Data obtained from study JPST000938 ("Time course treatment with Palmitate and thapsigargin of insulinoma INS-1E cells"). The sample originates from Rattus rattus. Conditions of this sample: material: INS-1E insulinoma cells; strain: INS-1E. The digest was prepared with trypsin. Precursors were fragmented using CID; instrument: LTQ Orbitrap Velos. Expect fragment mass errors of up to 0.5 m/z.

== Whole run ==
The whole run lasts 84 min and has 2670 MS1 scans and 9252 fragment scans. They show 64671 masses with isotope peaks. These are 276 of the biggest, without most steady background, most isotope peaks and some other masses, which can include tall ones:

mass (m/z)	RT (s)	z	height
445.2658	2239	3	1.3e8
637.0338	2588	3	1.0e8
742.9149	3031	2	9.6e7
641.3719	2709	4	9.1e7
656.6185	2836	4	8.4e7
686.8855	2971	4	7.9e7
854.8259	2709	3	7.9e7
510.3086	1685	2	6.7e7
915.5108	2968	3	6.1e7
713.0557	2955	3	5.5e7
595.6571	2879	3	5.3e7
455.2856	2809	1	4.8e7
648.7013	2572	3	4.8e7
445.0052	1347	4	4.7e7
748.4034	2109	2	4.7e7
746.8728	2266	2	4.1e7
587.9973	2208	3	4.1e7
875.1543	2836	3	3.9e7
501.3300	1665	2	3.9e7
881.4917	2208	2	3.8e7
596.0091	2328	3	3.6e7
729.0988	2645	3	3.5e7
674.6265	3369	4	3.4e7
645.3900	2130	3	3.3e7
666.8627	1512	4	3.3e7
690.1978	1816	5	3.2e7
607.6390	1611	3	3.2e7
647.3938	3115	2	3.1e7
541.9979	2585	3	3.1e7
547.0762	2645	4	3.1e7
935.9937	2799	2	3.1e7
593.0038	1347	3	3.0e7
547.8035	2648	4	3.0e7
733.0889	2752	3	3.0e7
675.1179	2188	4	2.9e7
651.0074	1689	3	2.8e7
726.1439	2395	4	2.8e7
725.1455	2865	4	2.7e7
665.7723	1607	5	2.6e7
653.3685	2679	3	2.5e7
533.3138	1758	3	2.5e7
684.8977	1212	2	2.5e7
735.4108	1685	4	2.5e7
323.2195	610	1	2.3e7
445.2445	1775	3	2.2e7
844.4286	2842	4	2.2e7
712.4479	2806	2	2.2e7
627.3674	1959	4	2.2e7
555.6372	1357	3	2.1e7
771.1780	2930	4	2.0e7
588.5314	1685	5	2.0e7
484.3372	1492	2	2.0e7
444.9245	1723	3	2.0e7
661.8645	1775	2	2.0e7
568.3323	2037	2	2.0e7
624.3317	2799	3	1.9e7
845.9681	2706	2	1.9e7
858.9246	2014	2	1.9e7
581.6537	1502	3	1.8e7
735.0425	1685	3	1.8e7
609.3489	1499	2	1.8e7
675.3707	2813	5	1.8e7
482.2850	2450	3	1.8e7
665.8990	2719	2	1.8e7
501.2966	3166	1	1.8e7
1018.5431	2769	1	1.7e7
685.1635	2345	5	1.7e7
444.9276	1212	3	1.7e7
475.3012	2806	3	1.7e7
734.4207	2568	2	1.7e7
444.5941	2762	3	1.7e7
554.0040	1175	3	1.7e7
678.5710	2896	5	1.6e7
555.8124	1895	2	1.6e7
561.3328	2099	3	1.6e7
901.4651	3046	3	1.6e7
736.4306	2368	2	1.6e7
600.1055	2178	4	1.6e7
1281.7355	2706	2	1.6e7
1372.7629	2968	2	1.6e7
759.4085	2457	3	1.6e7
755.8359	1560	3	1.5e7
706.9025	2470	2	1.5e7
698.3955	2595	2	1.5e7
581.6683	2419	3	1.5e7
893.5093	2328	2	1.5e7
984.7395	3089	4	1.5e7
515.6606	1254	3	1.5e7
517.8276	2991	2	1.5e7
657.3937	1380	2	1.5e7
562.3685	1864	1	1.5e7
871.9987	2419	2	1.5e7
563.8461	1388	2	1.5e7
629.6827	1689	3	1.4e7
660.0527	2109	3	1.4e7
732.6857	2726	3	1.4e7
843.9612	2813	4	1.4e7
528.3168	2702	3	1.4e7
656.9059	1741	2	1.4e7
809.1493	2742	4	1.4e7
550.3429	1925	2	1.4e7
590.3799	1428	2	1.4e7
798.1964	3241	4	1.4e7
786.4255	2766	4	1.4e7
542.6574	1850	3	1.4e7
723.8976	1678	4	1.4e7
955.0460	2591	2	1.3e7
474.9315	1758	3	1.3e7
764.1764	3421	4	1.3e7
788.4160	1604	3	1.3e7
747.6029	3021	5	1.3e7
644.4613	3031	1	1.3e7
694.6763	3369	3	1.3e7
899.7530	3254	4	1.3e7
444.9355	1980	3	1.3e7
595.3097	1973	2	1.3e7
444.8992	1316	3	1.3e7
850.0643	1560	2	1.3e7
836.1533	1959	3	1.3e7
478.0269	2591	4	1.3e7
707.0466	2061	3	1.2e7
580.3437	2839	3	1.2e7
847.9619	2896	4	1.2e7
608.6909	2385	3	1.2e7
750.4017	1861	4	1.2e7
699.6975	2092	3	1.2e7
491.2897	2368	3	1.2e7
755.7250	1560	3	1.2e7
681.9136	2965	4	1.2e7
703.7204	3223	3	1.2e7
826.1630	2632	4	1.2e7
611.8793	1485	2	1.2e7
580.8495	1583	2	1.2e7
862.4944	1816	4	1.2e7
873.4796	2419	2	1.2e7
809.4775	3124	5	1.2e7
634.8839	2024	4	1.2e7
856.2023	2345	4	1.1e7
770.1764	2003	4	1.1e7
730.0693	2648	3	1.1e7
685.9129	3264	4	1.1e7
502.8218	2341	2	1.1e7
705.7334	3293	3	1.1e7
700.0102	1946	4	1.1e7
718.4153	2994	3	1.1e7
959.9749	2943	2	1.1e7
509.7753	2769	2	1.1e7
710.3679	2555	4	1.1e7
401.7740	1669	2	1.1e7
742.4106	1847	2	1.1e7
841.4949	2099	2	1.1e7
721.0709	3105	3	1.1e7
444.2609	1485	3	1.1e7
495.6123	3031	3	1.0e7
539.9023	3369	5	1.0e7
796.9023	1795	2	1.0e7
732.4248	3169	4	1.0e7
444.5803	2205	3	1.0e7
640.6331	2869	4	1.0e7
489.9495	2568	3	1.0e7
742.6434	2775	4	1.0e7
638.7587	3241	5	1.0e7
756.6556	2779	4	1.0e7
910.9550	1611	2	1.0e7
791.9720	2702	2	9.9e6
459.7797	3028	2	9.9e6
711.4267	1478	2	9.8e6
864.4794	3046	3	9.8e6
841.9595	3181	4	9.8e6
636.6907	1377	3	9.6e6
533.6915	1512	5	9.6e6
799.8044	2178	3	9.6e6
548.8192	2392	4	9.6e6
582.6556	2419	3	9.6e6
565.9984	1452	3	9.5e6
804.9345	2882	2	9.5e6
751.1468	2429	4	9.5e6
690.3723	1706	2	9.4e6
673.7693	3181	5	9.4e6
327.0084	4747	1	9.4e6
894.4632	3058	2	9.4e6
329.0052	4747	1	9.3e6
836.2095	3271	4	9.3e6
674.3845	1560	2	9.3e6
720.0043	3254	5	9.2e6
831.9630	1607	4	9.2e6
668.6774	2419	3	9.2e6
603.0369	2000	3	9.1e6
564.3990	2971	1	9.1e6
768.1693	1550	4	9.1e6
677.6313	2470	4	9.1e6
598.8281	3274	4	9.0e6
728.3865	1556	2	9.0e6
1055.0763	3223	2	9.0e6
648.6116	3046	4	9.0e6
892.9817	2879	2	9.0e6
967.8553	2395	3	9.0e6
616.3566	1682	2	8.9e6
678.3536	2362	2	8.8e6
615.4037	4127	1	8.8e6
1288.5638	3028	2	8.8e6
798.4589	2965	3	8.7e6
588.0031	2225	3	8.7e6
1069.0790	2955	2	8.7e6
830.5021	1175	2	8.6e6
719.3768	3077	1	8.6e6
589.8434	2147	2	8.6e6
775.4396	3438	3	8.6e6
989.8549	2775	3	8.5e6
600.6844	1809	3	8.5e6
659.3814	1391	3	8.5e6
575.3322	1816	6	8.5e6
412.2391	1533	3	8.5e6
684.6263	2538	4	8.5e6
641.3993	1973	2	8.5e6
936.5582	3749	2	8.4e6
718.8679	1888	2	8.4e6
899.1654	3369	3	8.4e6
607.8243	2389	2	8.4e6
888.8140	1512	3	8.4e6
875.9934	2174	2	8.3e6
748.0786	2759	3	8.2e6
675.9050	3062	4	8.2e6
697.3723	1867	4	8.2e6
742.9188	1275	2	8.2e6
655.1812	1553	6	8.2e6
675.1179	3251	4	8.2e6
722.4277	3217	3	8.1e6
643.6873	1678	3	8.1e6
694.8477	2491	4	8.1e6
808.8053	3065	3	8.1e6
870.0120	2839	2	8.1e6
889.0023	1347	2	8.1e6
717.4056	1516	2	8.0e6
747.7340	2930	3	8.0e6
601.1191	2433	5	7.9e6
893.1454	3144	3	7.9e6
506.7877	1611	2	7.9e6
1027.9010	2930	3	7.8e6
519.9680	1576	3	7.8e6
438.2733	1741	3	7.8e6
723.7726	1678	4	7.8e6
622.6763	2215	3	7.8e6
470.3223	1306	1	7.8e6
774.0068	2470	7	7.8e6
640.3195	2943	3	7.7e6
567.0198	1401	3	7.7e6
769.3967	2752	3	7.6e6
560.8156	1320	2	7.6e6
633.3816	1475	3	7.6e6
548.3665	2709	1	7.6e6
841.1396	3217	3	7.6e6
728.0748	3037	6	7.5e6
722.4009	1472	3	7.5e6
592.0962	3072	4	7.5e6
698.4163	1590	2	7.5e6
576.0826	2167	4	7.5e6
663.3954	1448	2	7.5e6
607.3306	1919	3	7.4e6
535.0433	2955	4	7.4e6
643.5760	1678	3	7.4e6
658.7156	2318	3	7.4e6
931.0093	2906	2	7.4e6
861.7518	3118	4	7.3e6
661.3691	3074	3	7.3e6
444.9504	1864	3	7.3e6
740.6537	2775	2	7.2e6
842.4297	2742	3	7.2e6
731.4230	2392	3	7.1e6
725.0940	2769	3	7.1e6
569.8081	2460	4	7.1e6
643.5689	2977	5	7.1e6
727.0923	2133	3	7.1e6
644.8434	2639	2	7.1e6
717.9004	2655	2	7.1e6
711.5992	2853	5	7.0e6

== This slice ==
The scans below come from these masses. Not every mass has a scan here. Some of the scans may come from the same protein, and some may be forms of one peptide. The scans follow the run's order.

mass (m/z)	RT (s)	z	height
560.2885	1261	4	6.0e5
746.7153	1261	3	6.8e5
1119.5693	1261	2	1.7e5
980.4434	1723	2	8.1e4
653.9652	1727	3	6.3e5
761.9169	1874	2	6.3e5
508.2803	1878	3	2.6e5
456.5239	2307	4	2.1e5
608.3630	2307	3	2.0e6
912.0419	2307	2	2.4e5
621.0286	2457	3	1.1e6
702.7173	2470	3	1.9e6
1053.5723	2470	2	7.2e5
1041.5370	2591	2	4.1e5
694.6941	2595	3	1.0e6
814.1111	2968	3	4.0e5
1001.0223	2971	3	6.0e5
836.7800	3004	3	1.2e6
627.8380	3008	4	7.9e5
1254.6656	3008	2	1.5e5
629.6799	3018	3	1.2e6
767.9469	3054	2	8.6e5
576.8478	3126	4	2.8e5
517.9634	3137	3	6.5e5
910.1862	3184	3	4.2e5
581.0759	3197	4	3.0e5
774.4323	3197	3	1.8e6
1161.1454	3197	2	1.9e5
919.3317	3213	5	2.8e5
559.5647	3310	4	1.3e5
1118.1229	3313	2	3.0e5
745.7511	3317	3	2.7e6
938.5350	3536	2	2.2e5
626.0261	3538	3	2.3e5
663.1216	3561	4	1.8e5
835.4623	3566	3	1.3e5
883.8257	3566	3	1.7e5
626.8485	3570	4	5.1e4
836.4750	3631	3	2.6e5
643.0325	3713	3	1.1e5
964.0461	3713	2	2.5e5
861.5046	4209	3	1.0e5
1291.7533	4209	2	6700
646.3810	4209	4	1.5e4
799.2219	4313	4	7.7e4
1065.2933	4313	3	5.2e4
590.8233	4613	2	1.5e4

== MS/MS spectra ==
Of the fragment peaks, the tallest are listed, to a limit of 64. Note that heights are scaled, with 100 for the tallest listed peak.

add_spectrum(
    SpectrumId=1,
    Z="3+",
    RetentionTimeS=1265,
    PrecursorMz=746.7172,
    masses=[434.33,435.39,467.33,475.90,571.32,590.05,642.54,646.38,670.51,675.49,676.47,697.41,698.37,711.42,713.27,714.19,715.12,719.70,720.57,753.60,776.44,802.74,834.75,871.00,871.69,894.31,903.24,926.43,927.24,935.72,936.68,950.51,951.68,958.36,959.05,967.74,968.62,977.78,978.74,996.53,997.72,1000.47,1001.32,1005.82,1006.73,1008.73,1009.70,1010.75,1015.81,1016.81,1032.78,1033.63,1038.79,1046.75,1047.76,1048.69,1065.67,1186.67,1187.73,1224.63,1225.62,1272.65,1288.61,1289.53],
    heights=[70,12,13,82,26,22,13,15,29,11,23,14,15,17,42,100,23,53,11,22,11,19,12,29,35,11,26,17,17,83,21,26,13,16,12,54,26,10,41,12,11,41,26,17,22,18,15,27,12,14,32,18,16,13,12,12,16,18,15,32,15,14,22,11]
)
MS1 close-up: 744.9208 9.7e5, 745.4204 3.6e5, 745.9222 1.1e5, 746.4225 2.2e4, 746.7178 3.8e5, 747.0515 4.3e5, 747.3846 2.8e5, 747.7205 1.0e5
Assignment: (itraq8)-EHVM(ox)NEIDNNK(itraq8)DR 99%
Source protein: Nucleobindin-2 (Nucb2, Q9JI85, Rattus norvegicus)
Fragment ions: y5 950.51, y5^2 475.90, y6 1065.67, y7^2 590.05, y9^2 711.42, y11^2 834.75, y12^2 903.24, b1 434.33, b2 571.32, b3 670.51, b8 1288.61, b12^2 1032.78, b1 M+1 435.39, y5 M+1 951.68, b8 M+1 1289.53

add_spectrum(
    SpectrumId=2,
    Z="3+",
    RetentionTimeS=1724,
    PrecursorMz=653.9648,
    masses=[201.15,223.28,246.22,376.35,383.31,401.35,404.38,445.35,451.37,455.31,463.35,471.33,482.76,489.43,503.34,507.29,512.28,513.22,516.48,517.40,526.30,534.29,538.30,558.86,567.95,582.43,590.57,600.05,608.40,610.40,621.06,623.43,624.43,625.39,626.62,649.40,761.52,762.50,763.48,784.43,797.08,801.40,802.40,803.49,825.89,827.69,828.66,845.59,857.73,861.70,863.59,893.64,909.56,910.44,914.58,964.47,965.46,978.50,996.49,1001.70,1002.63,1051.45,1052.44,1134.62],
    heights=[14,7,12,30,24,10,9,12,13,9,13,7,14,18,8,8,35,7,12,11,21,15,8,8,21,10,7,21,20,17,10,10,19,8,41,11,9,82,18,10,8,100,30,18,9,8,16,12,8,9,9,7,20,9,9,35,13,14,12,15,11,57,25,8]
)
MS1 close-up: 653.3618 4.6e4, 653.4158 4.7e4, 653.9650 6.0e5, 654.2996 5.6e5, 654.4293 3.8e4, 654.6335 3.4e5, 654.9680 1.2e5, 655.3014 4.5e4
Assignment: (itraq8)-ASADLM(ox)SYC(cam)EEHAR 99%
Source protein: Guanine nucleotide-binding protein subunit gamma (Gng12, A0A8I6GAY3, Rattus norvegicus)
Fragment ions: y2 246.22, y3 383.31, y4 512.28, y6 801.40, y6^2 401.35, y7 964.47, y7^2 482.76, y8 1051.45, y8^2 526.30, y9^2 600.05, b1 376.35, b2 463.35, b3 534.29, b4 649.40, b5 762.50, b6 909.56, b7 996.49, b13^2 893.64, b2-H2O 445.35, y4 M+1 513.22, b5 M+1 763.48, y6 M+1 802.40, b6 M+1 910.44, y7 M+1 965.46, y8 M+1 1052.44

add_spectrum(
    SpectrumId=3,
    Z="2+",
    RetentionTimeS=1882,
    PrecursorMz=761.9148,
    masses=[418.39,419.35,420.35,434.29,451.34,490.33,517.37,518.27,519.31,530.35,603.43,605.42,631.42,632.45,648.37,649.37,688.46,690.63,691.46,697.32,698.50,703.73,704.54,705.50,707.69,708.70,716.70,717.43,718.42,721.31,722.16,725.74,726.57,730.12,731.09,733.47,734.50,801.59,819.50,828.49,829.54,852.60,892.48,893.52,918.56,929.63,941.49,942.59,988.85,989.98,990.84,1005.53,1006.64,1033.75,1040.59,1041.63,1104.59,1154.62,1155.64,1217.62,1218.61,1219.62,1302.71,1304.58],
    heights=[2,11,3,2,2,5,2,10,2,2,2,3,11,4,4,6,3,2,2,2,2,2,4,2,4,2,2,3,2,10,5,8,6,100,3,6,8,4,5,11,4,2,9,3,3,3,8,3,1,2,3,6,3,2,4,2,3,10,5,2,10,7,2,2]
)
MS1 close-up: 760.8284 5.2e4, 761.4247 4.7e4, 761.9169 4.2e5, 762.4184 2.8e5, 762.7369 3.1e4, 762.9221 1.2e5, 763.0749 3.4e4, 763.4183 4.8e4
Assignment: (itraq8)-NVIGLQM(ox)GTNR 99%
Source protein: Transgelin-2 (Tagln2, Q5XFX0, Rattus norvegicus)
Fragment ions: y8 892.48, y9 1005.53, y10 1104.59, b1 419.35, b2 518.27, b3 631.42, b4 688.46, b5 801.59, b6 929.63, a2 490.33, a3 603.43, b1 M+1 420.35, b2 M+1 519.31, b3 M+1 632.45, y8 M+1 893.52, y9 M+1 1006.64

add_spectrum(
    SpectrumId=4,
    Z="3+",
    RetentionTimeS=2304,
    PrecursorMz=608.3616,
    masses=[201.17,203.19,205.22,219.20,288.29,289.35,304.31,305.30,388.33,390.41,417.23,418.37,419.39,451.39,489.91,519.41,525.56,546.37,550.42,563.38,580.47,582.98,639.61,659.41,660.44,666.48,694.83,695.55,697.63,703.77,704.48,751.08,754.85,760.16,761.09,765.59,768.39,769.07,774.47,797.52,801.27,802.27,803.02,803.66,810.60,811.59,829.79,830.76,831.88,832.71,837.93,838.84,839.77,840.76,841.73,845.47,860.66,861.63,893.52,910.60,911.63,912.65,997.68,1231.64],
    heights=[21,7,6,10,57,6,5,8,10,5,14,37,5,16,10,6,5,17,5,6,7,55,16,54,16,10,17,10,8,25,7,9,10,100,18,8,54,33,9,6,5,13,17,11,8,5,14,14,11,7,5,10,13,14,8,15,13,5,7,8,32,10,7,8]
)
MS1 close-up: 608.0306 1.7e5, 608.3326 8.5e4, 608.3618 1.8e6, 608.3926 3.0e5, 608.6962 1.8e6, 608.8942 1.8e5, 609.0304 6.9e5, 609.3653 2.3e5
Assignment: (itraq8)-LQK(itraq8)ADIEEIR 99%
Source protein: Nucleobindin-2 (Nucb2, Q9JI85, Rattus norvegicus)
Fragment ions: y2 288.29, y3 417.23, y5 659.41, y6 774.47, y7 845.47, b1 418.37, b3^2 489.91, b4^2 525.56, b5^2 582.98, b8^2 768.39, a1 390.41, b2 or y4 546.37, b6^2 or y8^2 639.61, y9^2 or b7^2 703.77, b1 M+1 419.39, y5 M+1 660.44

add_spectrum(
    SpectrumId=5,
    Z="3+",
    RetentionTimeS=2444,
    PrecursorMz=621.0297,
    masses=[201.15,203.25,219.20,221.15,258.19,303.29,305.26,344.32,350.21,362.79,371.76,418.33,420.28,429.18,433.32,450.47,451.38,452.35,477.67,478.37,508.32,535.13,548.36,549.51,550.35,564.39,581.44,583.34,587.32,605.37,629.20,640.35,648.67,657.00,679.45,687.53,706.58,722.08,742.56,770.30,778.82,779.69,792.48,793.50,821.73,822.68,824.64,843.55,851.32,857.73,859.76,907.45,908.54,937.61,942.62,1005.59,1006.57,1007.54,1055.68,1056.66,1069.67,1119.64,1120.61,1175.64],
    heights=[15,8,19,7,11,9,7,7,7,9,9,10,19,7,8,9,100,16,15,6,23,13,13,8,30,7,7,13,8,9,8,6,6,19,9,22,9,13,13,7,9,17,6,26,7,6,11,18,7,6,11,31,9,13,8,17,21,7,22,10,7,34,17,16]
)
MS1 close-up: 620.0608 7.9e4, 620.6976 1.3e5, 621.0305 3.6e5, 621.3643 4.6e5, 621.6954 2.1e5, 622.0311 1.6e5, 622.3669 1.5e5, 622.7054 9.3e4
Assignment: (itraq8)-QM(ox)VIDVLHPGK(itraq8) 99%
Source protein: Small ribosomal subunit protein eS24 (Rps24, P62850, Rattus norvegicus)
Fragment ions: y1 451.38, y2 508.32, y3 605.37, y3^2 303.29, y4 742.56, y4^2 371.76, y7 1069.67, b3 679.45, b4 792.48, b5 907.45, b6 1006.57, b7 1119.64, b8^2 629.20, y3-H2O 587.32, y6-NH3 937.61, y1 M+1 452.35, b5 M+1 908.54, b6 M+1 1007.54, b7 M+1 1120.61

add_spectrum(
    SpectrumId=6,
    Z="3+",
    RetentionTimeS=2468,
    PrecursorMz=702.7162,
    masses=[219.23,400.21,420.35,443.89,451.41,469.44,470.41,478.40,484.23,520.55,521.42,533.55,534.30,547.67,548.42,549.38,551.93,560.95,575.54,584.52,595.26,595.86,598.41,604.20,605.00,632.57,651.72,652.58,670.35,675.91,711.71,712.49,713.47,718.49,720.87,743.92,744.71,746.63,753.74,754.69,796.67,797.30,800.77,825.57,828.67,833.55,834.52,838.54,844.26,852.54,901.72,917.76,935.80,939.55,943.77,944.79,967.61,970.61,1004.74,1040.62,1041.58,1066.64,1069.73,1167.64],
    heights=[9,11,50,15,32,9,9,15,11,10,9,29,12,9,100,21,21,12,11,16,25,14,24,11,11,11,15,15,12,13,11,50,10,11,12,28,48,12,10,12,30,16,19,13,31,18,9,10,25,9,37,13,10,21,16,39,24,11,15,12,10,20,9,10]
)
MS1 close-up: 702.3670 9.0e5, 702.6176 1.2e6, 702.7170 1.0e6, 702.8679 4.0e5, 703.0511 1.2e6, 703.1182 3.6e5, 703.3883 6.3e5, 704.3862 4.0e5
Assignment: (ac)-SEK(itraq8)FEVTNLNM(ox)K(itraq8) 99%
Source protein: Galectin-2 (Lgals2, Q9Z144, Rattus norvegicus)
Fragment ions: y1 451.41, y2 598.41, y3 712.49, y4 825.57, y5 939.55, y6 1040.62, b4 838.54, b5 967.61, b6 1066.64, b7 1167.64, b7^2 584.52, b11^2 828.67, b7-H2O^2 575.54, b8-H2O^2 632.57, y3 M+1 713.47, y6 M+1 1041.58

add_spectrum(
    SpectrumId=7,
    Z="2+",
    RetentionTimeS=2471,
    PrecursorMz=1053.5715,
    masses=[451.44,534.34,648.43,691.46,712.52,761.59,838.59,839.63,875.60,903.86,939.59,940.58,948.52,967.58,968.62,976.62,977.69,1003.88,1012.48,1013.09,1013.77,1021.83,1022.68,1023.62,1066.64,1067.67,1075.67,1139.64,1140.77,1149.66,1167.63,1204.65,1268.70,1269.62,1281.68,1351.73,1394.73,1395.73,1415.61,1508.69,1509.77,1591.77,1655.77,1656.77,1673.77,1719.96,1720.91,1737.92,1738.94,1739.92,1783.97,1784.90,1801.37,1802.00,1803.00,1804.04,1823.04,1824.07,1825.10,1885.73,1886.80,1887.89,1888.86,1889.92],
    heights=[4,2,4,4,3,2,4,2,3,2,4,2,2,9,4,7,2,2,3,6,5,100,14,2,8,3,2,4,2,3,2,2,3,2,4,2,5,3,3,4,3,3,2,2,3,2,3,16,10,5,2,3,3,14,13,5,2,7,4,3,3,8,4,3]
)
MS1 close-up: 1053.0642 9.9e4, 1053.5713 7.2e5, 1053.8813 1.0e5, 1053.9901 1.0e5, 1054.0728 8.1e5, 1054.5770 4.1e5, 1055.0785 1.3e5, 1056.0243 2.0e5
The same neutral mass as scan 6, at another charge and at about the same time. The peaks in common include that scan's b4, b5, b6, b7, y1 and y3.
Assignment: (ac)-SEK(itraq8)FEVTNLNM(ox)K(itraq8) 99%
Source protein: Galectin-2 (Lgals2, Q9Z144, Rattus norvegicus)
Fragment ions: y1 451.44, y3 712.52, y8 1268.70, b3 691.46, b4 838.59, b5 967.58, b6 1066.64, b7 1167.63, b8 1281.68, b9 1394.73, b11 1655.77, b7-H2O 1149.66, b4 M+1 839.63, b5 M+1 968.62, b6 M+1 1067.67, y8 M+1 1269.62, b9 M+1 1395.73, b11 M+1 1656.77

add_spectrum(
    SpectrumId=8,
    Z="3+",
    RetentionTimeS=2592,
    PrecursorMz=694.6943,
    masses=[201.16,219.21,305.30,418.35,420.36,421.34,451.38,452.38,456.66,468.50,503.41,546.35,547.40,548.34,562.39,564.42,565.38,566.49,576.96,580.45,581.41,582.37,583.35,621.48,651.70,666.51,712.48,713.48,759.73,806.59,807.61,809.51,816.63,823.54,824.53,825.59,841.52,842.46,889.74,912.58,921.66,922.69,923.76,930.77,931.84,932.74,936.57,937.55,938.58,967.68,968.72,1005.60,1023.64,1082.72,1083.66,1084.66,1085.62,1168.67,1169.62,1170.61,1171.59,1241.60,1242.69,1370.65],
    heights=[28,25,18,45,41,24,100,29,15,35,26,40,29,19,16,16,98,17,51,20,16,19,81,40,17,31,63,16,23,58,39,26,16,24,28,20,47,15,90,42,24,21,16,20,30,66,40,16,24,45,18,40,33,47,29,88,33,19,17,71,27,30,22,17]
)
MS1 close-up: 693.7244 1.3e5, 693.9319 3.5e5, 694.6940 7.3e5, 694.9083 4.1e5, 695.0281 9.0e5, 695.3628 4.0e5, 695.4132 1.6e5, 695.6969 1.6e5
Assignment: (itraq8)-IQFNESFAEM(ox)NK(itraq8) 99%
Source protein: Cytochrome c oxidase subunit 4 isoform 1, mitochondrial (Cox4i1, P10888, Rattus norvegicus)
Fragment ions: y1 451.38, y2 565.38, y3 712.48, y4 841.52, y5 912.58, b1 418.35, b2 546.35, b5 936.57, b6 1023.64, b7 1170.61, b8 1241.60, b8^2 621.48, b9 1370.65, b11^2 816.63, y4-H2O 823.54, b6-H2O 1005.60, b6-H2O^2 503.41, b7-H2O^2 576.96, y1 M+1 452.38, y2 M+1 566.49, y3 M+1 713.48, y4 M+1 842.46, b5 M+1 937.55, b7 M+1 1171.59, b8 M+1 1242.69

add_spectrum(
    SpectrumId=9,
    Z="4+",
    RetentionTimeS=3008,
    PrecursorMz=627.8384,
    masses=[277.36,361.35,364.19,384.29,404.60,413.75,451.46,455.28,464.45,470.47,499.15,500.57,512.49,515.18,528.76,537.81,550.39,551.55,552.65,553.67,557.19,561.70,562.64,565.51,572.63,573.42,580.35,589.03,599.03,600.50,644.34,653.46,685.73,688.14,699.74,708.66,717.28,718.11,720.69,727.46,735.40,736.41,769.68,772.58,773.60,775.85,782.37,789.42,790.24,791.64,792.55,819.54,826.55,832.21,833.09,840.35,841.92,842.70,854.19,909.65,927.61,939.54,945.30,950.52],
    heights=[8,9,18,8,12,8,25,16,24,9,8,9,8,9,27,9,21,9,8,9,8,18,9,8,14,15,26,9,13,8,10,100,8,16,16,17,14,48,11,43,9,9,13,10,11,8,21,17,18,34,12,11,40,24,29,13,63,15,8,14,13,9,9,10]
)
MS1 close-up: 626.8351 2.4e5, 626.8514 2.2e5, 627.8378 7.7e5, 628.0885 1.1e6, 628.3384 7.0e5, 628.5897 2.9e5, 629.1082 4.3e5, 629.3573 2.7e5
Assignment: (itraq8)-GFAFVTFESPADAK(itraq8)DAAR 90%
Source protein: RNA-binding motif protein, X chromosome (Rbmx, Q4V898, Rattus norvegicus)
Fragment ions: y10^2 653.46, y11^2 718.11, y12^2 791.64, y13^2 841.92, b3 580.35, b4 727.46, b5 826.55, b5^2 413.75, b6 927.61

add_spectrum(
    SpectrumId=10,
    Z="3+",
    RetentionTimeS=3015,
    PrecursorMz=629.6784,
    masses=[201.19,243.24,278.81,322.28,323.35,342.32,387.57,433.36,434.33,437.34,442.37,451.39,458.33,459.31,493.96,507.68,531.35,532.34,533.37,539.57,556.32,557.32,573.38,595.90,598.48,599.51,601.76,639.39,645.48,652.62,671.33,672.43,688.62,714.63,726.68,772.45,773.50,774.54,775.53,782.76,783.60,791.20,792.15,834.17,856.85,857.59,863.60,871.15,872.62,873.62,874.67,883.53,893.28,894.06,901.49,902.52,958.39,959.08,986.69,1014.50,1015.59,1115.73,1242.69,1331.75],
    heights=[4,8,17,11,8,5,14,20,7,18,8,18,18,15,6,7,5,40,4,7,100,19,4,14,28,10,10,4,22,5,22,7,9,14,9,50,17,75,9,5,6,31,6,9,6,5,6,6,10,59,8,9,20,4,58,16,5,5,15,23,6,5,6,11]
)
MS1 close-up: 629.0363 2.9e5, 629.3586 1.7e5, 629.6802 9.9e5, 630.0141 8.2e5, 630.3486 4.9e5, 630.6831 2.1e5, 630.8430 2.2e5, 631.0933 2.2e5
Assignment: (itraq8)-QVIEVLETDPHFR 99%
Source protein: Nucleobindin-2 (Nucb2, Q9JI85, Rattus norvegicus)
Fragment ions: y2 322.28, y3 459.31, y4 556.32, y4^2 278.81, y5 671.33, y6 772.45, y7 901.49, y7^2 451.39, y8 1014.50, y8^2 507.68, y10 1242.69, b1 433.36, b2 532.34, b3 645.48, b4 774.54, b5 873.62, b5^2 437.34, b6 986.69, b6^2 493.96, b7 1115.73, b9 1331.75, b11^2 783.60, b1 M+1 434.33, b2 M+1 533.37, y5 M+1 672.43, y6 M+1 773.50, b4 M+1 775.53, b5 M+1 874.67, y7 M+1 902.52, y8 M+1 1015.59

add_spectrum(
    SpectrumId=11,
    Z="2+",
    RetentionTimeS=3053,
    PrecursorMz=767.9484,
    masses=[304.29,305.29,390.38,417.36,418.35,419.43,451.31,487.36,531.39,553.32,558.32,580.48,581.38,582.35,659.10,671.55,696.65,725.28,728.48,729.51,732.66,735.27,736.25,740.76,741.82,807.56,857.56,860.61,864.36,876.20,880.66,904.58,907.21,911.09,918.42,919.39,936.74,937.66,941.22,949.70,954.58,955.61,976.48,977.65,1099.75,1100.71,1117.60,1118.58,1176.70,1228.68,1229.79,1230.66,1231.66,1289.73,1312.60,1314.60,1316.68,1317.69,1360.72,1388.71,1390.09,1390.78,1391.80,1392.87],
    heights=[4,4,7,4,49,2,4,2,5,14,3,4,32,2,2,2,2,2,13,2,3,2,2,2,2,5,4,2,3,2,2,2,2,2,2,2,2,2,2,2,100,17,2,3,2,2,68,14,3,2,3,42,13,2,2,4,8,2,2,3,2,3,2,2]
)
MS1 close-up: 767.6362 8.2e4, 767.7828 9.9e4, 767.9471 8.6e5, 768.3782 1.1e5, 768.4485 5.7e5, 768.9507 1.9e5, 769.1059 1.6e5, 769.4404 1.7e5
Assignment: (itraq8)-LYPEGLAQLAR 99%
Source protein: ATPase H+ transporting V0 subunit D1 (Atp6v0d1, F7FFW7, Rattus norvegicus)
Fragment ions: y4 487.36, y5 558.32, y6 671.55, y7 728.48, y8 857.56, y9 954.58, y10 1117.60, b1 418.35, b2 581.38, b4 807.56, b6 977.65, b8 1176.70, b9 1289.73, y9-NH3 937.66, y10-NH3 1100.71, a1 390.38, a2 553.32, b1 M+1 419.43, b2 M+1 582.35, y7 M+1 729.51, y9 M+1 955.61, y10 M+1 1118.58

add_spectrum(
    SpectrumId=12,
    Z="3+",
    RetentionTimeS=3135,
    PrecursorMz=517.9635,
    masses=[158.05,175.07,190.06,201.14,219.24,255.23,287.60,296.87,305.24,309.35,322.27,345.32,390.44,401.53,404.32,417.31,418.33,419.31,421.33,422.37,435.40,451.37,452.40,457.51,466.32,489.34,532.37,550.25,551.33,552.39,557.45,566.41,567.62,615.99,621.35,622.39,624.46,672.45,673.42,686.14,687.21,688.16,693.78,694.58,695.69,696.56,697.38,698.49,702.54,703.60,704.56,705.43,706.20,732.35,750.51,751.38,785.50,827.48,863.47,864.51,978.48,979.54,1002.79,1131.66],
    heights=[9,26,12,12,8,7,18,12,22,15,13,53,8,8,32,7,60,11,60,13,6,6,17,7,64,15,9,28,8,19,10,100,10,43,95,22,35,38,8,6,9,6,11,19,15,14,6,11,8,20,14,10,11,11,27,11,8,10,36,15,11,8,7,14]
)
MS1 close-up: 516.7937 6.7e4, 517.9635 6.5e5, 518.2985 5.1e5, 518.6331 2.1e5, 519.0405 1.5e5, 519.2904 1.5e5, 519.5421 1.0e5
Assignment: (itraq8)-IRDLEAEVFR 99%
Source protein: Neurabin-1 (Ppp1r9a, O35867, Rattus norvegicus)
Fragment ions: y1 175.07, y2 322.27, y3 421.33, y4 550.25, y5 621.35, y6 750.51, y7 863.47, y8 978.48, b1 418.33, b3^2 345.32, b5^2 466.32, b6 1002.79, b7 1131.66, b7^2 566.41, b8^2 615.99, y1-NH3 158.05, y2-NH3 305.24, y4-H2O 532.37, b3-NH3 672.45, b4-NH3 785.50, b5-H2O^2 457.51, a1 390.44, b7-H2O^2 or b2-NH3 557.45, b1 M+1 419.31, y3 M+1 422.37, y4 M+1 551.33, y5 M+1 622.39, b3-NH3 M+1 673.42, y6 M+1 751.38, y7 M+1 864.51, y8 M+1 979.54

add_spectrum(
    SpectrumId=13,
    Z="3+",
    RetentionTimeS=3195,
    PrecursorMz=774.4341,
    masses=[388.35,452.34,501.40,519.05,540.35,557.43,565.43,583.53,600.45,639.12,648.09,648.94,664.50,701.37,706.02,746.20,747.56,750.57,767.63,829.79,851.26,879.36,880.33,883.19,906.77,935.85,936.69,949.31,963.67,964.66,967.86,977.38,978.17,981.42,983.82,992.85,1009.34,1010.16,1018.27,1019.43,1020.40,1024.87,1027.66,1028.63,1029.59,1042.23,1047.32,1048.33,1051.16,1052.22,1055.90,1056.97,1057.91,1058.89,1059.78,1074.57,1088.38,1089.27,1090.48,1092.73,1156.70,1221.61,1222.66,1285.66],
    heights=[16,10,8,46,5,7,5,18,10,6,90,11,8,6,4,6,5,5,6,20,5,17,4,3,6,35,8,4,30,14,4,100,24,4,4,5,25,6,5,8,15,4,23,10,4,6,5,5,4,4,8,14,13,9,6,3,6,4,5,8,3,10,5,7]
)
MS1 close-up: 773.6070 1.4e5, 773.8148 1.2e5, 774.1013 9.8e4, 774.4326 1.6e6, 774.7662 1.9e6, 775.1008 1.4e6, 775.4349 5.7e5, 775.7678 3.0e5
Assignment: (itraq8)-M(ox)LVTFDEELRPLPVSVR 99%
Source protein: 26S proteasome non-ATPase regulatory subunit 2 (Psmd2, Q4FZT9, Rattus norvegicus)
Fragment ions: y5 557.43, y7 767.63, y9^2 519.05, y10^2 583.53, y11^2 648.09, y14^2 829.79, y15^2 879.36, y16^2 935.85, b1 452.34, b2 565.43, b3 664.50, b6 1027.66, b7 1156.70, b8 1285.66, b12^2 883.19, y5-NH3 540.35, b6 M+1 1028.63

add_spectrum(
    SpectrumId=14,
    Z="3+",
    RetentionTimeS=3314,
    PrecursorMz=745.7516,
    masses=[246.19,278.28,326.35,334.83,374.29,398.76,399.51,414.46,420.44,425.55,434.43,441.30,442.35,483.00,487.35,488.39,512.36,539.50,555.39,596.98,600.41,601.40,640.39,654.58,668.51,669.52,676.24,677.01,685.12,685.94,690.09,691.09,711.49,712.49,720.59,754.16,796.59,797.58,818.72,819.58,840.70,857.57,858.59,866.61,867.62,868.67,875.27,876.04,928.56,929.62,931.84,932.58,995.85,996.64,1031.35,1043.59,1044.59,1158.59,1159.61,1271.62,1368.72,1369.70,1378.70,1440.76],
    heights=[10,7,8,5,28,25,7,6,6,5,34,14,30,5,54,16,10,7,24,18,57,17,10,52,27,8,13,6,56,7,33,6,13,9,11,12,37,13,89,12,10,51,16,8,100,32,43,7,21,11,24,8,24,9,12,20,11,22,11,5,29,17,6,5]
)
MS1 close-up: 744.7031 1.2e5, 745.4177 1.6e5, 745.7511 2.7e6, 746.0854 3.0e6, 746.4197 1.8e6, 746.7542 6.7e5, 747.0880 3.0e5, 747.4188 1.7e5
Assignment: (itraq8)-HLLQAPLDDAQEILQAR 99%
Source protein: Protein transport protein SEC23 (Sec23b, A0A8I5ZKS5, Rattus norvegicus)
Fragment ions: y2 246.19, y3 374.29, y4 487.35, y5 600.41, y7 857.57, y8 928.56, y9 1043.59, y10 1158.59, y11 1271.62, y12 1368.72, y12^2 685.12, y13^2 720.59, b1 442.35, b2 555.39, b2^2 278.28, b3 668.51, b3^2 334.83, b4 796.59, b4^2 398.76, b5 867.62, b5^2 434.43, b6^2 483.00, b7^2 539.50, b8^2 596.98, b9^2 654.58, b10 1378.70, b10^2 690.09, b11^2 754.16, b12^2 818.72, b13^2 875.27, b14^2 931.84, b15^2 995.85, b16^2 1031.35, a1 414.46, y6-H2O or y13-H2O^2 711.49, y4 M+1 488.39, y5 M+1 601.40, b3 M+1 669.52, b4 M+1 797.58, y7 M+1 858.59, b5 M+1 868.67, y8 M+1 929.62, y9 M+1 1044.59, y10 M+1 1159.61, y12 M+1 1369.70

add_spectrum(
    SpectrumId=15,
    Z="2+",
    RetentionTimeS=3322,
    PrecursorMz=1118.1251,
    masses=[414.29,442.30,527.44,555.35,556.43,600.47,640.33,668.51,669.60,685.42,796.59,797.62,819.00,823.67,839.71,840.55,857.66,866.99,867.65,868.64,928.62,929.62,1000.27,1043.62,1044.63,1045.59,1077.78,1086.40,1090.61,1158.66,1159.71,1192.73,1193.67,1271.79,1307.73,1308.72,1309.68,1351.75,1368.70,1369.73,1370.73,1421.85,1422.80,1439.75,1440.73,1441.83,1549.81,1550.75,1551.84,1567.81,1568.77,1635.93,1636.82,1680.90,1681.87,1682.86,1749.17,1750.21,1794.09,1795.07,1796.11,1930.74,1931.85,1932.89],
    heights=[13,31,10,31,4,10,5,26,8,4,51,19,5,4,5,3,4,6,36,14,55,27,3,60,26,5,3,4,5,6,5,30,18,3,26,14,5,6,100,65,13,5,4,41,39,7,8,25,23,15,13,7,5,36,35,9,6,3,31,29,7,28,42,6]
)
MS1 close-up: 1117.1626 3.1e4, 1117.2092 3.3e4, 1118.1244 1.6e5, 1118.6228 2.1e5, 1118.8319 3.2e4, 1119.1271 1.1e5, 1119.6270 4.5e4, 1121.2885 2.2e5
The same neutral mass as scan 14, in a different charge state and at about the same time. Shared peaks include scan 14's b5, y5, y7, y8, y9, y10, y11 and y12.
Assignment: (itraq8)-HLLQAPLDDAQEILQAR 99%
Source protein: Protein transport protein SEC23 (Sec23b, A0A8I5ZKS5, Rattus norvegicus)
Fragment ions: y5 600.47, y7 857.66, y8 928.62, y9 1043.62, y10 1158.66, y11 1271.79, y12 1368.70, y13 1439.75, y14 1567.81, y15 1680.90, y16 1794.09, b1 442.30, b2 555.35, b3 668.51, b4 796.59, b5 867.65, b7 1077.78, b8 1192.73, b9 1307.73, b12 1635.93, b13 1749.17, y12-NH3 1351.75, y13-H2O 1421.85, y14-H2O 1549.81, y14-NH3 1550.75, a1 414.29, a2 527.44, a3 640.33, a5 839.71, b2 M+1 556.43, b3 M+1 669.60, b4 M+1 797.62, b5 M+1 868.64, y8 M+1 929.62, y9 M+1 1044.63, y10 M+1 1159.71, b8 M+1 1193.67, b9 M+1 1308.72, y12 M+1 1369.73, y13 M+1 1440.73, y14-NH3 M+1 1551.84, y14 M+1 1568.77, b12 M+1 1636.82, y15 M+1 1681.87, b13 M+1 1750.21, y16 M+1 1795.07

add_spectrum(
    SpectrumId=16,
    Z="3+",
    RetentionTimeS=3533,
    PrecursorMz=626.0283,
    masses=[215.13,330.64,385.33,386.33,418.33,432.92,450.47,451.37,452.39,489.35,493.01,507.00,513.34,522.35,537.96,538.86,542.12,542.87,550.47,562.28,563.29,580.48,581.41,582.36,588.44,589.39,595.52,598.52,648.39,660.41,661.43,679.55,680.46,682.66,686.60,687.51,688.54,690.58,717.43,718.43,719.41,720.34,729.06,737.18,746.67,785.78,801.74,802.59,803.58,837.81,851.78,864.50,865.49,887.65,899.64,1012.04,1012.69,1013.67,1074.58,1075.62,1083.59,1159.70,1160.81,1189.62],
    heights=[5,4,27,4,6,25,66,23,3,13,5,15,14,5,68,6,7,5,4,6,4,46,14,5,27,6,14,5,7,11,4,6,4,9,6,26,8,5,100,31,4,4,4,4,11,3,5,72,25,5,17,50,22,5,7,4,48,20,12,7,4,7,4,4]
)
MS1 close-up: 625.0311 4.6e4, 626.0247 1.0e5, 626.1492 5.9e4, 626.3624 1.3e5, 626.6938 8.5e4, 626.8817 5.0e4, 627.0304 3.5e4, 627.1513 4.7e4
Assignment: (itraq8)-LAVVDPLFGM(ox)QPIR 99%
Source protein: Asparagine synthetase [glutamine-hydrolyzing] (Asns, P49088, Rattus norvegicus)
Fragment ions: y3 385.33, y4 513.34, y5 660.41, y6 717.43, y7 864.50, y7^2 432.92, y9 1074.58, y9^2 537.96, y10 1189.62, y10^2 595.52, b1 418.33, b3 588.44, b4 687.51, b5 802.59, b6 899.64, b6^2 450.47, b7 1012.69, b7^2 507.00, b8 1159.70, b8^2 580.48, b10^2 682.66, b11^2 746.67, b13^2 851.78, b2 or y8^2 489.35, y3 M+1 386.33, b3 M+1 589.39, y5 M+1 661.43, b4 M+1 688.54, y6 M+1 718.43, b5 M+1 803.58, y7 M+1 865.49, b7 M+1 1013.67, y9 M+1 1075.62, b8 M+1 1160.81

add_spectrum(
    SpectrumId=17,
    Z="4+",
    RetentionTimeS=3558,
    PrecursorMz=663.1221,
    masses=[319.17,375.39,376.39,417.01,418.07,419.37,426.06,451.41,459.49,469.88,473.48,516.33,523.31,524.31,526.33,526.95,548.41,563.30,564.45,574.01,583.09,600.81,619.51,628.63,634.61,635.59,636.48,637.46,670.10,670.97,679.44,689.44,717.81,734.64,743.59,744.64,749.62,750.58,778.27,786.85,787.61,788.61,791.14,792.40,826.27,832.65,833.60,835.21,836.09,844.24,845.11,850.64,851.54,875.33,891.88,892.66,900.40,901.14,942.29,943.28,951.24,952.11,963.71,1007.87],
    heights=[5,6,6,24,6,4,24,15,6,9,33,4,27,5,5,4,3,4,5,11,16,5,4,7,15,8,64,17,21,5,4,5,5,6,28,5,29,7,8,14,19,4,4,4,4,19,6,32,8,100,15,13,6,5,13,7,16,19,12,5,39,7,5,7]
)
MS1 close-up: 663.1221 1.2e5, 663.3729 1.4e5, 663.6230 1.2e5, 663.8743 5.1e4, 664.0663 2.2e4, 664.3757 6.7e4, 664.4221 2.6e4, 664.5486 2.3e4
Assignment: (itraq8)-AFIITINSFGTELSK(itraq8)EDR 99%
Source protein: ATPase H+ transporting V0 subunit D1 (Atp6v0d1, F7FFW7, Rattus norvegicus)
Fragment ions: y3 419.37, y5^2 469.88, y9^2 670.10, y10^2 743.59, y11^2 786.85, y12^2 844.24, y14^2 951.24, y14^3 634.61, b2 523.31, b3 636.48, b4 749.62, b5 850.64, b6 963.71, b8^2 583.09, y12-H2O^2 835.21, y14-H2O^2 942.29, b5-H2O 832.65, b14^2 or y13^2 900.40, b2 M+1 524.31, b3 M+1 637.46, b4 M+1 750.58

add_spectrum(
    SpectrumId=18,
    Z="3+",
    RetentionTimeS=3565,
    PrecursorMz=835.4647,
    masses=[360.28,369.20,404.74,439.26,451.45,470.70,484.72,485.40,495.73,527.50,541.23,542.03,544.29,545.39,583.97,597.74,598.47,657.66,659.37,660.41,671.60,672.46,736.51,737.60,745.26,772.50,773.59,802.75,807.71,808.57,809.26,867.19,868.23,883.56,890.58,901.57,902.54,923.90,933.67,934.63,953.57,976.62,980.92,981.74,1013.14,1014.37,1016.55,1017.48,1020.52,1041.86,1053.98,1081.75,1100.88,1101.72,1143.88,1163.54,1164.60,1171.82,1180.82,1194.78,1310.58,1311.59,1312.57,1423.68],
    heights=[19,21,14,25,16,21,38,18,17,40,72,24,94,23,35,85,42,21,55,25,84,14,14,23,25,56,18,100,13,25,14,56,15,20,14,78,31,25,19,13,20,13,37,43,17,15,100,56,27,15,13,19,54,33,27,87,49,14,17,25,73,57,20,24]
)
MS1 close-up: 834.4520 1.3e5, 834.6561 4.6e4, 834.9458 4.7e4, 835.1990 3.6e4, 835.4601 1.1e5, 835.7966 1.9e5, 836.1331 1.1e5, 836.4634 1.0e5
Assignment: (itraq8)-K(itraq8)AC(cam)LIFFDEIDAIGGAR 99%
Source protein: 26S proteasome regulatory subunit 7 (Psmc2, Q63347, Rattus norvegicus)
Fragment ions: y4 360.28, y6 544.29, y7 659.37, y8 772.50, y9 901.57, y9^2 451.45, y11 1163.54, y12 1310.58, y13 1423.68, b1 737.60, b1^2 369.20, b2 808.57, b2^2 404.74, b3^2 484.72, b4 1081.75, b5 1194.78, b6^2 671.60, b7^2 745.26, b8^2 802.75, b9^2 867.19, b10^2 923.90, b11^2 980.92, y10 or b12^2 1016.55, y6 M+1 545.39, y7 M+1 660.41, y8 M+1 773.59, y9 M+1 902.54, y11 M+1 1164.60, y12 M+1 1311.59

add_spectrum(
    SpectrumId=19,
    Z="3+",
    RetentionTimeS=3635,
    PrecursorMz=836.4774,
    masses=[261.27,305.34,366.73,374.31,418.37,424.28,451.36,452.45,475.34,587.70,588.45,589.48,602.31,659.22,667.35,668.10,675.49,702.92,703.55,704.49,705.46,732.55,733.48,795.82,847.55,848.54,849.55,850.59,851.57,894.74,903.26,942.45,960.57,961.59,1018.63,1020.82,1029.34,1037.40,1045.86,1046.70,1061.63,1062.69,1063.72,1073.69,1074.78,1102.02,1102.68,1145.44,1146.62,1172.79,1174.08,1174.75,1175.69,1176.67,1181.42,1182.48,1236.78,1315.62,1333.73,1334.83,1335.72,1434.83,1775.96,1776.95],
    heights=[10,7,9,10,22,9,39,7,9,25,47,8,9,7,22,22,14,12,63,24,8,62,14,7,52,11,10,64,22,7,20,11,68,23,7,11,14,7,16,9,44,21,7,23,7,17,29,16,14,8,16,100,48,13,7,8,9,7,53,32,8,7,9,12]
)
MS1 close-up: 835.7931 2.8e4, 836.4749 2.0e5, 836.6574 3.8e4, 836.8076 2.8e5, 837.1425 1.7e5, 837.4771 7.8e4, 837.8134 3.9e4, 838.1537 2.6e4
Assignment: (itraq8)-LGLDFPNLPYLIDGSHK(itraq8) 99%
Source protein: Glutathione S-transferase Mu 7 (Gstm7, P08009, Rattus norvegicus) (or a close relative)
Fragment ions: y1 451.36, y3 675.49, y4 732.55, y4^2 366.73, y5 847.55, y5^2 424.28, y7 1073.69, y8 1236.78, y9 1333.73, y9^2 667.35, y13^2 903.26, y16^2 1045.86, b1 418.37, b2 475.34, b4 703.55, b5 850.59, b7 1061.63, b8 1174.75, b10 1434.83, b13 1775.96, b16^2 1029.34, y2 or b3 588.45, y1 M+1 452.45, b4 M+1 704.49, y4 M+1 733.48, y5 M+1 848.54, b5 M+1 851.57, b7 M+1 1062.69, y7 M+1 1074.78, b8 M+1 1175.69, y9 M+1 1334.83, b13 M+1 1776.95

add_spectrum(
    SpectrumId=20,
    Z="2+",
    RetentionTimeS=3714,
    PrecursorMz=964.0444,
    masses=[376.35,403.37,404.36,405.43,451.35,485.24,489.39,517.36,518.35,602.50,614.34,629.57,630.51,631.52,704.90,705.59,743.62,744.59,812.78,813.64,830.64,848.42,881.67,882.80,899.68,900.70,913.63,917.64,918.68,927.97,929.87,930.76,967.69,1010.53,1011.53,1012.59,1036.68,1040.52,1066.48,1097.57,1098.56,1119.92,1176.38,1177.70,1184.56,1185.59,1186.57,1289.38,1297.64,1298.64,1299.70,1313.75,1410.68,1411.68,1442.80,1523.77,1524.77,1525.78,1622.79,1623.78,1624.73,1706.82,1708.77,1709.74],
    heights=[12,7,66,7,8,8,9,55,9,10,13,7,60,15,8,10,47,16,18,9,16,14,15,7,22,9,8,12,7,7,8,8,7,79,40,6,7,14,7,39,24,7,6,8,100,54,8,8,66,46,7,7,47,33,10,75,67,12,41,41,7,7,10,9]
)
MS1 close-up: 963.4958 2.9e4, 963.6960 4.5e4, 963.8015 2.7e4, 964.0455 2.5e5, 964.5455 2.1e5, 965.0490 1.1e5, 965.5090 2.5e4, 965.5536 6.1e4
Assignment: (itraq8)-VLLLSSPGLEEFYR 99%
Source protein: Cell cycle and apoptosis regulator 2 (Ccar2, F1LM55, Rattus norvegicus)
Fragment ions: y3 485.24, y4 614.34, y7 913.63, y8 1010.53, y9 1097.57, y10 1184.56, y11 1297.64, y12 1410.68, y13 1523.77, b1 404.36, b2 517.36, b3 630.51, b4 743.62, b5 830.64, b6 917.64, b10 1313.75, b11 1442.80, b6-H2O 899.68, a1 376.35, a2 489.39, a3 602.50, b1 M+1 405.43, b2 M+1 518.35, b3 M+1 631.52, b4 M+1 744.59, b6-H2O M+1 900.70, b6 M+1 918.68, y8 M+1 1011.53, y9 M+1 1098.56, y10 M+1 1185.59, y11 M+1 1298.64, y12 M+1 1411.68, y13 M+1 1524.77

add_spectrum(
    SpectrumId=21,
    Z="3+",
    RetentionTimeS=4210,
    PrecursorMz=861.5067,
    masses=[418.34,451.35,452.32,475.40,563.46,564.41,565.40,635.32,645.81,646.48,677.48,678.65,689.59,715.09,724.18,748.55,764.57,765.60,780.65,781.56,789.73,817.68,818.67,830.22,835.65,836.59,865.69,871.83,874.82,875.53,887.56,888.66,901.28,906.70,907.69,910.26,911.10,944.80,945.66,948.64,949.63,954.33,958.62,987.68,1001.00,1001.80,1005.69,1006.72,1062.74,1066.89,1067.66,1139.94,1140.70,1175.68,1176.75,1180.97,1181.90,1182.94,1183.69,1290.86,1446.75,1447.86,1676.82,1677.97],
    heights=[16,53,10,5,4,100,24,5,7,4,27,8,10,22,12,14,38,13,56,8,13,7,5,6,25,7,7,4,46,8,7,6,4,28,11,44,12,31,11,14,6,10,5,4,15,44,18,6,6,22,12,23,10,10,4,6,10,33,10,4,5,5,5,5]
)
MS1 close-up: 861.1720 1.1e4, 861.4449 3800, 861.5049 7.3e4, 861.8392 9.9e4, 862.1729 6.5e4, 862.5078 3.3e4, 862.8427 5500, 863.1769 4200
Assignment: (itraq8)-IGC(cam)LLSGGLDSSLVAASLLK(itraq8) 99%
Source protein: Asparagine synthetase [glutamine-hydrolyzing] (Asns, P49088, Rattus norvegicus)
Fragment ions: y1 451.35, y2 564.41, y3 677.48, y4 764.57, y5 835.65, y6 906.70, y7 1005.69, b1 418.34, b2 475.40, b3 635.32, b4 748.55, b6 948.64, b8 1062.74, b9 1175.68, b10 1290.86, b10^2 645.81, b11^2 689.59, b15^2 874.82, b16^2 910.26, b19^2 1066.89, y5-H2O 817.68, b12-H2O 1446.75, b12-H2O^2 724.18, b14-H2O^2 830.22, b15-H2O^2 865.69, b16-H2O^2 901.28, b17-H2O^2 944.80, b13-H2O^2 or y13-H2O^2 780.65, y13^2 or b13^2 789.73, y1 M+1 452.32, y2 M+1 565.40, y3 M+1 678.65, y4 M+1 765.60, y5 M+1 836.59, y6 M+1 907.69, b6 M+1 949.63, y7 M+1 1006.72, b9 M+1 1176.75, b12-H2O M+1 1447.86

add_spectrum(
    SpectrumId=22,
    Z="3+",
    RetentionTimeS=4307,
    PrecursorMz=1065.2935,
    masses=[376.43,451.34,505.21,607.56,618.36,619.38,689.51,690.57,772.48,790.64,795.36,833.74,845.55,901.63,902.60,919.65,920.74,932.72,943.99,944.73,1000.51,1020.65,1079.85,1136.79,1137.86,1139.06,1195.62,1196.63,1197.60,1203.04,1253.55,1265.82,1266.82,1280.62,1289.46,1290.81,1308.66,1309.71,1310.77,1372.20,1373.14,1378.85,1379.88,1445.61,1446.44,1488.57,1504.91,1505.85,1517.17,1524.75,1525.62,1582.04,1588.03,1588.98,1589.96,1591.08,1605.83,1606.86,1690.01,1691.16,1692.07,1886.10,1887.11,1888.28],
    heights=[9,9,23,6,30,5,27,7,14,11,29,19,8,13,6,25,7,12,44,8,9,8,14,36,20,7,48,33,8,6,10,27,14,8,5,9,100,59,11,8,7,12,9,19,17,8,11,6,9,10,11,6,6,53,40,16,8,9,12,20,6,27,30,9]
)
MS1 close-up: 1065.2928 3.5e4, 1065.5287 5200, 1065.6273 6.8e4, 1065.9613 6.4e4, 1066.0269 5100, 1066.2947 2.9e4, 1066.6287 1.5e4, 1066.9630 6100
Assignment: (itraq8)-AELATEEFLPVTPILEGFVILRK(itraq8) 99%
Source protein: 26S proteasome non-ATPase regulatory subunit 2 (Psmd2, Q4FZT9, Rattus norvegicus)
Fragment ions: y1 451.34, y2 607.56, y4 833.74, y5 932.72, y6 1079.85, y7 1136.79, y8 1265.82, y9 1378.85, y11 1588.98, y11^2 795.36, y12 1690.01, y12^2 845.55, y14 1886.10, y14^2 943.99, y15^2 1000.51, y18^2 1203.04, y19^2 1253.55, b1 376.43, b2 505.21, b3 618.36, b4 689.51, b5 790.64, b6 919.65, b8 1195.62, b9 1308.66, b11 1504.91, b12 1605.83, b22^2 1372.20, b5-H2O 772.48, b6-H2O 901.63, b9-H2O 1290.81, b12-H2O 1588.03, b3 M+1 619.38, b4 M+1 690.57, b6-H2O M+1 902.60, b6 M+1 920.74, y7 M+1 1137.86, b8 M+1 1196.63, y8 M+1 1266.82, b9 M+1 1309.71, y9 M+1 1379.88, b11 M+1 1505.85, y11 M+1 1589.96, b12 M+1 1606.86, y14 M+1 1887.11

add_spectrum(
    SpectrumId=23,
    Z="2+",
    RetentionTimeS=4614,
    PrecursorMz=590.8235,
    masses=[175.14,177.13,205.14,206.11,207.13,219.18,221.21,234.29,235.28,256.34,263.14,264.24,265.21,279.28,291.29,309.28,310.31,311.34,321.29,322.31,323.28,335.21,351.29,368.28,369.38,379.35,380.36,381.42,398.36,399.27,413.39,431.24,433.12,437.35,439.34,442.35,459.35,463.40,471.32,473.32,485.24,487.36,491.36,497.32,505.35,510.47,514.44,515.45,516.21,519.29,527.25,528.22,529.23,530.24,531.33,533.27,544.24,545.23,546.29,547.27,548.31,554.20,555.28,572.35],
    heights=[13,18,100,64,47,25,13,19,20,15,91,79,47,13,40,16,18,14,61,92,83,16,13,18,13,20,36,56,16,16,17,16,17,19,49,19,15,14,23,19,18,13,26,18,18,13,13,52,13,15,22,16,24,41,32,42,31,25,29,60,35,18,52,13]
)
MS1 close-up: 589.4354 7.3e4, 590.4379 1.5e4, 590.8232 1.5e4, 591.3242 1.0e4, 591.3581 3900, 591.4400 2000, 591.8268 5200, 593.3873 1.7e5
Assignment: no peptide assigned

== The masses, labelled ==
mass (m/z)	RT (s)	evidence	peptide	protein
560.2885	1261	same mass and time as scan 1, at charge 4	(itraq8)-EHVM(ox)NEIDNNK(itraq8)DR	Nucb2
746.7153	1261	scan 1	(itraq8)-EHVM(ox)NEIDNNK(itraq8)DR	Nucb2
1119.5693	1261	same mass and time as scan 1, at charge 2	(itraq8)-EHVM(ox)NEIDNNK(itraq8)DR	Nucb2
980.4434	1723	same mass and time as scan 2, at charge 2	(itraq8)-ASADLM(ox)SYC(cam)EEHAR	Gng12
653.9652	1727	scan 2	(itraq8)-ASADLM(ox)SYC(cam)EEHAR	Gng12
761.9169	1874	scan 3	(itraq8)-NVIGLQM(ox)GTNR	Tagln2
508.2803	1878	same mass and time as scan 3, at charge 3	(itraq8)-NVIGLQM(ox)GTNR	Tagln2
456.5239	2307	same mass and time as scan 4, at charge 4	(itraq8)-LQK(itraq8)ADIEEIR	Nucb2
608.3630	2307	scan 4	(itraq8)-LQK(itraq8)ADIEEIR	Nucb2
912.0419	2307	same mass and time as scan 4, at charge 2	(itraq8)-LQK(itraq8)ADIEEIR	Nucb2
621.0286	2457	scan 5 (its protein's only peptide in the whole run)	(itraq8)-QM(ox)VIDVLHPGK(itraq8)	Rps24 (rests on one peptide)
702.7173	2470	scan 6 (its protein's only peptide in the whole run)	(ac)-SEK(itraq8)FEVTNLNM(ox)K(itraq8)	Lgals2 (rests on one peptide)
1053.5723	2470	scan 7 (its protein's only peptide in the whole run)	(ac)-SEK(itraq8)FEVTNLNM(ox)K(itraq8)	Lgals2 (rests on one peptide)
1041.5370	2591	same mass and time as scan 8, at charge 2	(itraq8)-IQFNESFAEM(ox)NK(itraq8)	Cox4i1
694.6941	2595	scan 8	(itraq8)-IQFNESFAEM(ox)NK(itraq8)	Cox4i1
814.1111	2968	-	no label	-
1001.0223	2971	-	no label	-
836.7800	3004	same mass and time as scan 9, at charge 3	(itraq8)-GFAFVTFESPADAK(itraq8)DAAR	Rbmx
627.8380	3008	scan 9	(itraq8)-GFAFVTFESPADAK(itraq8)DAAR	Rbmx
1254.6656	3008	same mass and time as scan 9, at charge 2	(itraq8)-GFAFVTFESPADAK(itraq8)DAAR	Rbmx
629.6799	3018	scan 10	(itraq8)-QVIEVLETDPHFR	Nucb2
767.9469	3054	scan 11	(itraq8)-LYPEGLAQLAR	Atp6v0d1
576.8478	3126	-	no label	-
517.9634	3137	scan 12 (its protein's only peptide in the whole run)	(itraq8)-IRDLEAEVFR	Ppp1r9a (rests on one peptide)
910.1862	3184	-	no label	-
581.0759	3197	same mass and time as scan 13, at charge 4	(itraq8)-M(ox)LVTFDEELRPLPVSVR	Psmd2
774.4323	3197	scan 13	(itraq8)-M(ox)LVTFDEELRPLPVSVR	Psmd2
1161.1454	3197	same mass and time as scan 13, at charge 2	(itraq8)-M(ox)LVTFDEELRPLPVSVR	Psmd2
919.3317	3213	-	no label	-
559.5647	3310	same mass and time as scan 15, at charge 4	(itraq8)-HLLQAPLDDAQEILQAR	Sec23b
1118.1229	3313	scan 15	(itraq8)-HLLQAPLDDAQEILQAR	Sec23b
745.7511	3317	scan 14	(itraq8)-HLLQAPLDDAQEILQAR	Sec23b
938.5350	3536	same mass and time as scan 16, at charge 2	(itraq8)-LAVVDPLFGM(ox)QPIR	Asns
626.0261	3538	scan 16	(itraq8)-LAVVDPLFGM(ox)QPIR	Asns
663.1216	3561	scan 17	(itraq8)-AFIITINSFGTELSK(itraq8)EDR	Atp6v0d1
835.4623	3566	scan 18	(itraq8)-K(itraq8)AC(cam)LIFFDEIDAIGGAR	Psmc2
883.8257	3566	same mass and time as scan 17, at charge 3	(itraq8)-AFIITINSFGTELSK(itraq8)EDR	Atp6v0d1
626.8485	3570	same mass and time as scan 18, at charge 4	(itraq8)-K(itraq8)AC(cam)LIFFDEIDAIGGAR	Psmc2
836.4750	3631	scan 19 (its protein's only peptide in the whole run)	(itraq8)-LGLDFPNLPYLIDGSHK(itraq8)	Gstm7 (or a close relative) (rests on one peptide)
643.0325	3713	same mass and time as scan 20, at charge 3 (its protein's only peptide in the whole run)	(itraq8)-VLLLSSPGLEEFYR	Ccar2 (rests on one peptide)
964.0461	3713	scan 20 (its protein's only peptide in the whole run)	(itraq8)-VLLLSSPGLEEFYR	Ccar2 (rests on one peptide)
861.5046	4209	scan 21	(itraq8)-IGC(cam)LLSGGLDSSLVAASLLK(itraq8)	Asns
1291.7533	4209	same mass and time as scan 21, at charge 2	(itraq8)-IGC(cam)LLSGGLDSSLVAASLLK(itraq8)	Asns
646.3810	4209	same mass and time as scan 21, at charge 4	(itraq8)-IGC(cam)LLSGGLDSSLVAASLLK(itraq8)	Asns
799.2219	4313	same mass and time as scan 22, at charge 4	(itraq8)-AELATEEFLPVTPILEGFVILRK(itraq8)	Psmd2
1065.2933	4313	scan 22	(itraq8)-AELATEEFLPVTPILEGFVILRK(itraq8)	Psmd2
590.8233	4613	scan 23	no label	-

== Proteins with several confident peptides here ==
- Scans 1, 4 and 10: 3 peptides of Nucleobindin-2 (Nucb2, Q9JI85, Rattus norvegicus). These scans cover residues 60-72, 75-84 and 299-311 of its 420 residues.
- Scans 11 and 17: 2 peptides of ATPase H+ transporting V0 subunit D1 (Atp6v0d1, F7FFW7, Rattus norvegicus). These scans cover residues 282-299 and 309-319 of its 413 residues.
- Scans 13 and 22: 2 peptides of 26S proteasome non-ATPase regulatory subunit 2 (Psmd2, Q4FZT9, Rattus norvegicus). These scans cover residues 829-845 and 880-902 of its 908 residues.
- Scans 16 and 21: 2 peptides of Asparagine synthetase [glutamine-hydrolyzing] (Asns, P49088, Rattus norvegicus). These scans cover residues 50-63 and 253-272 of its 561 residues.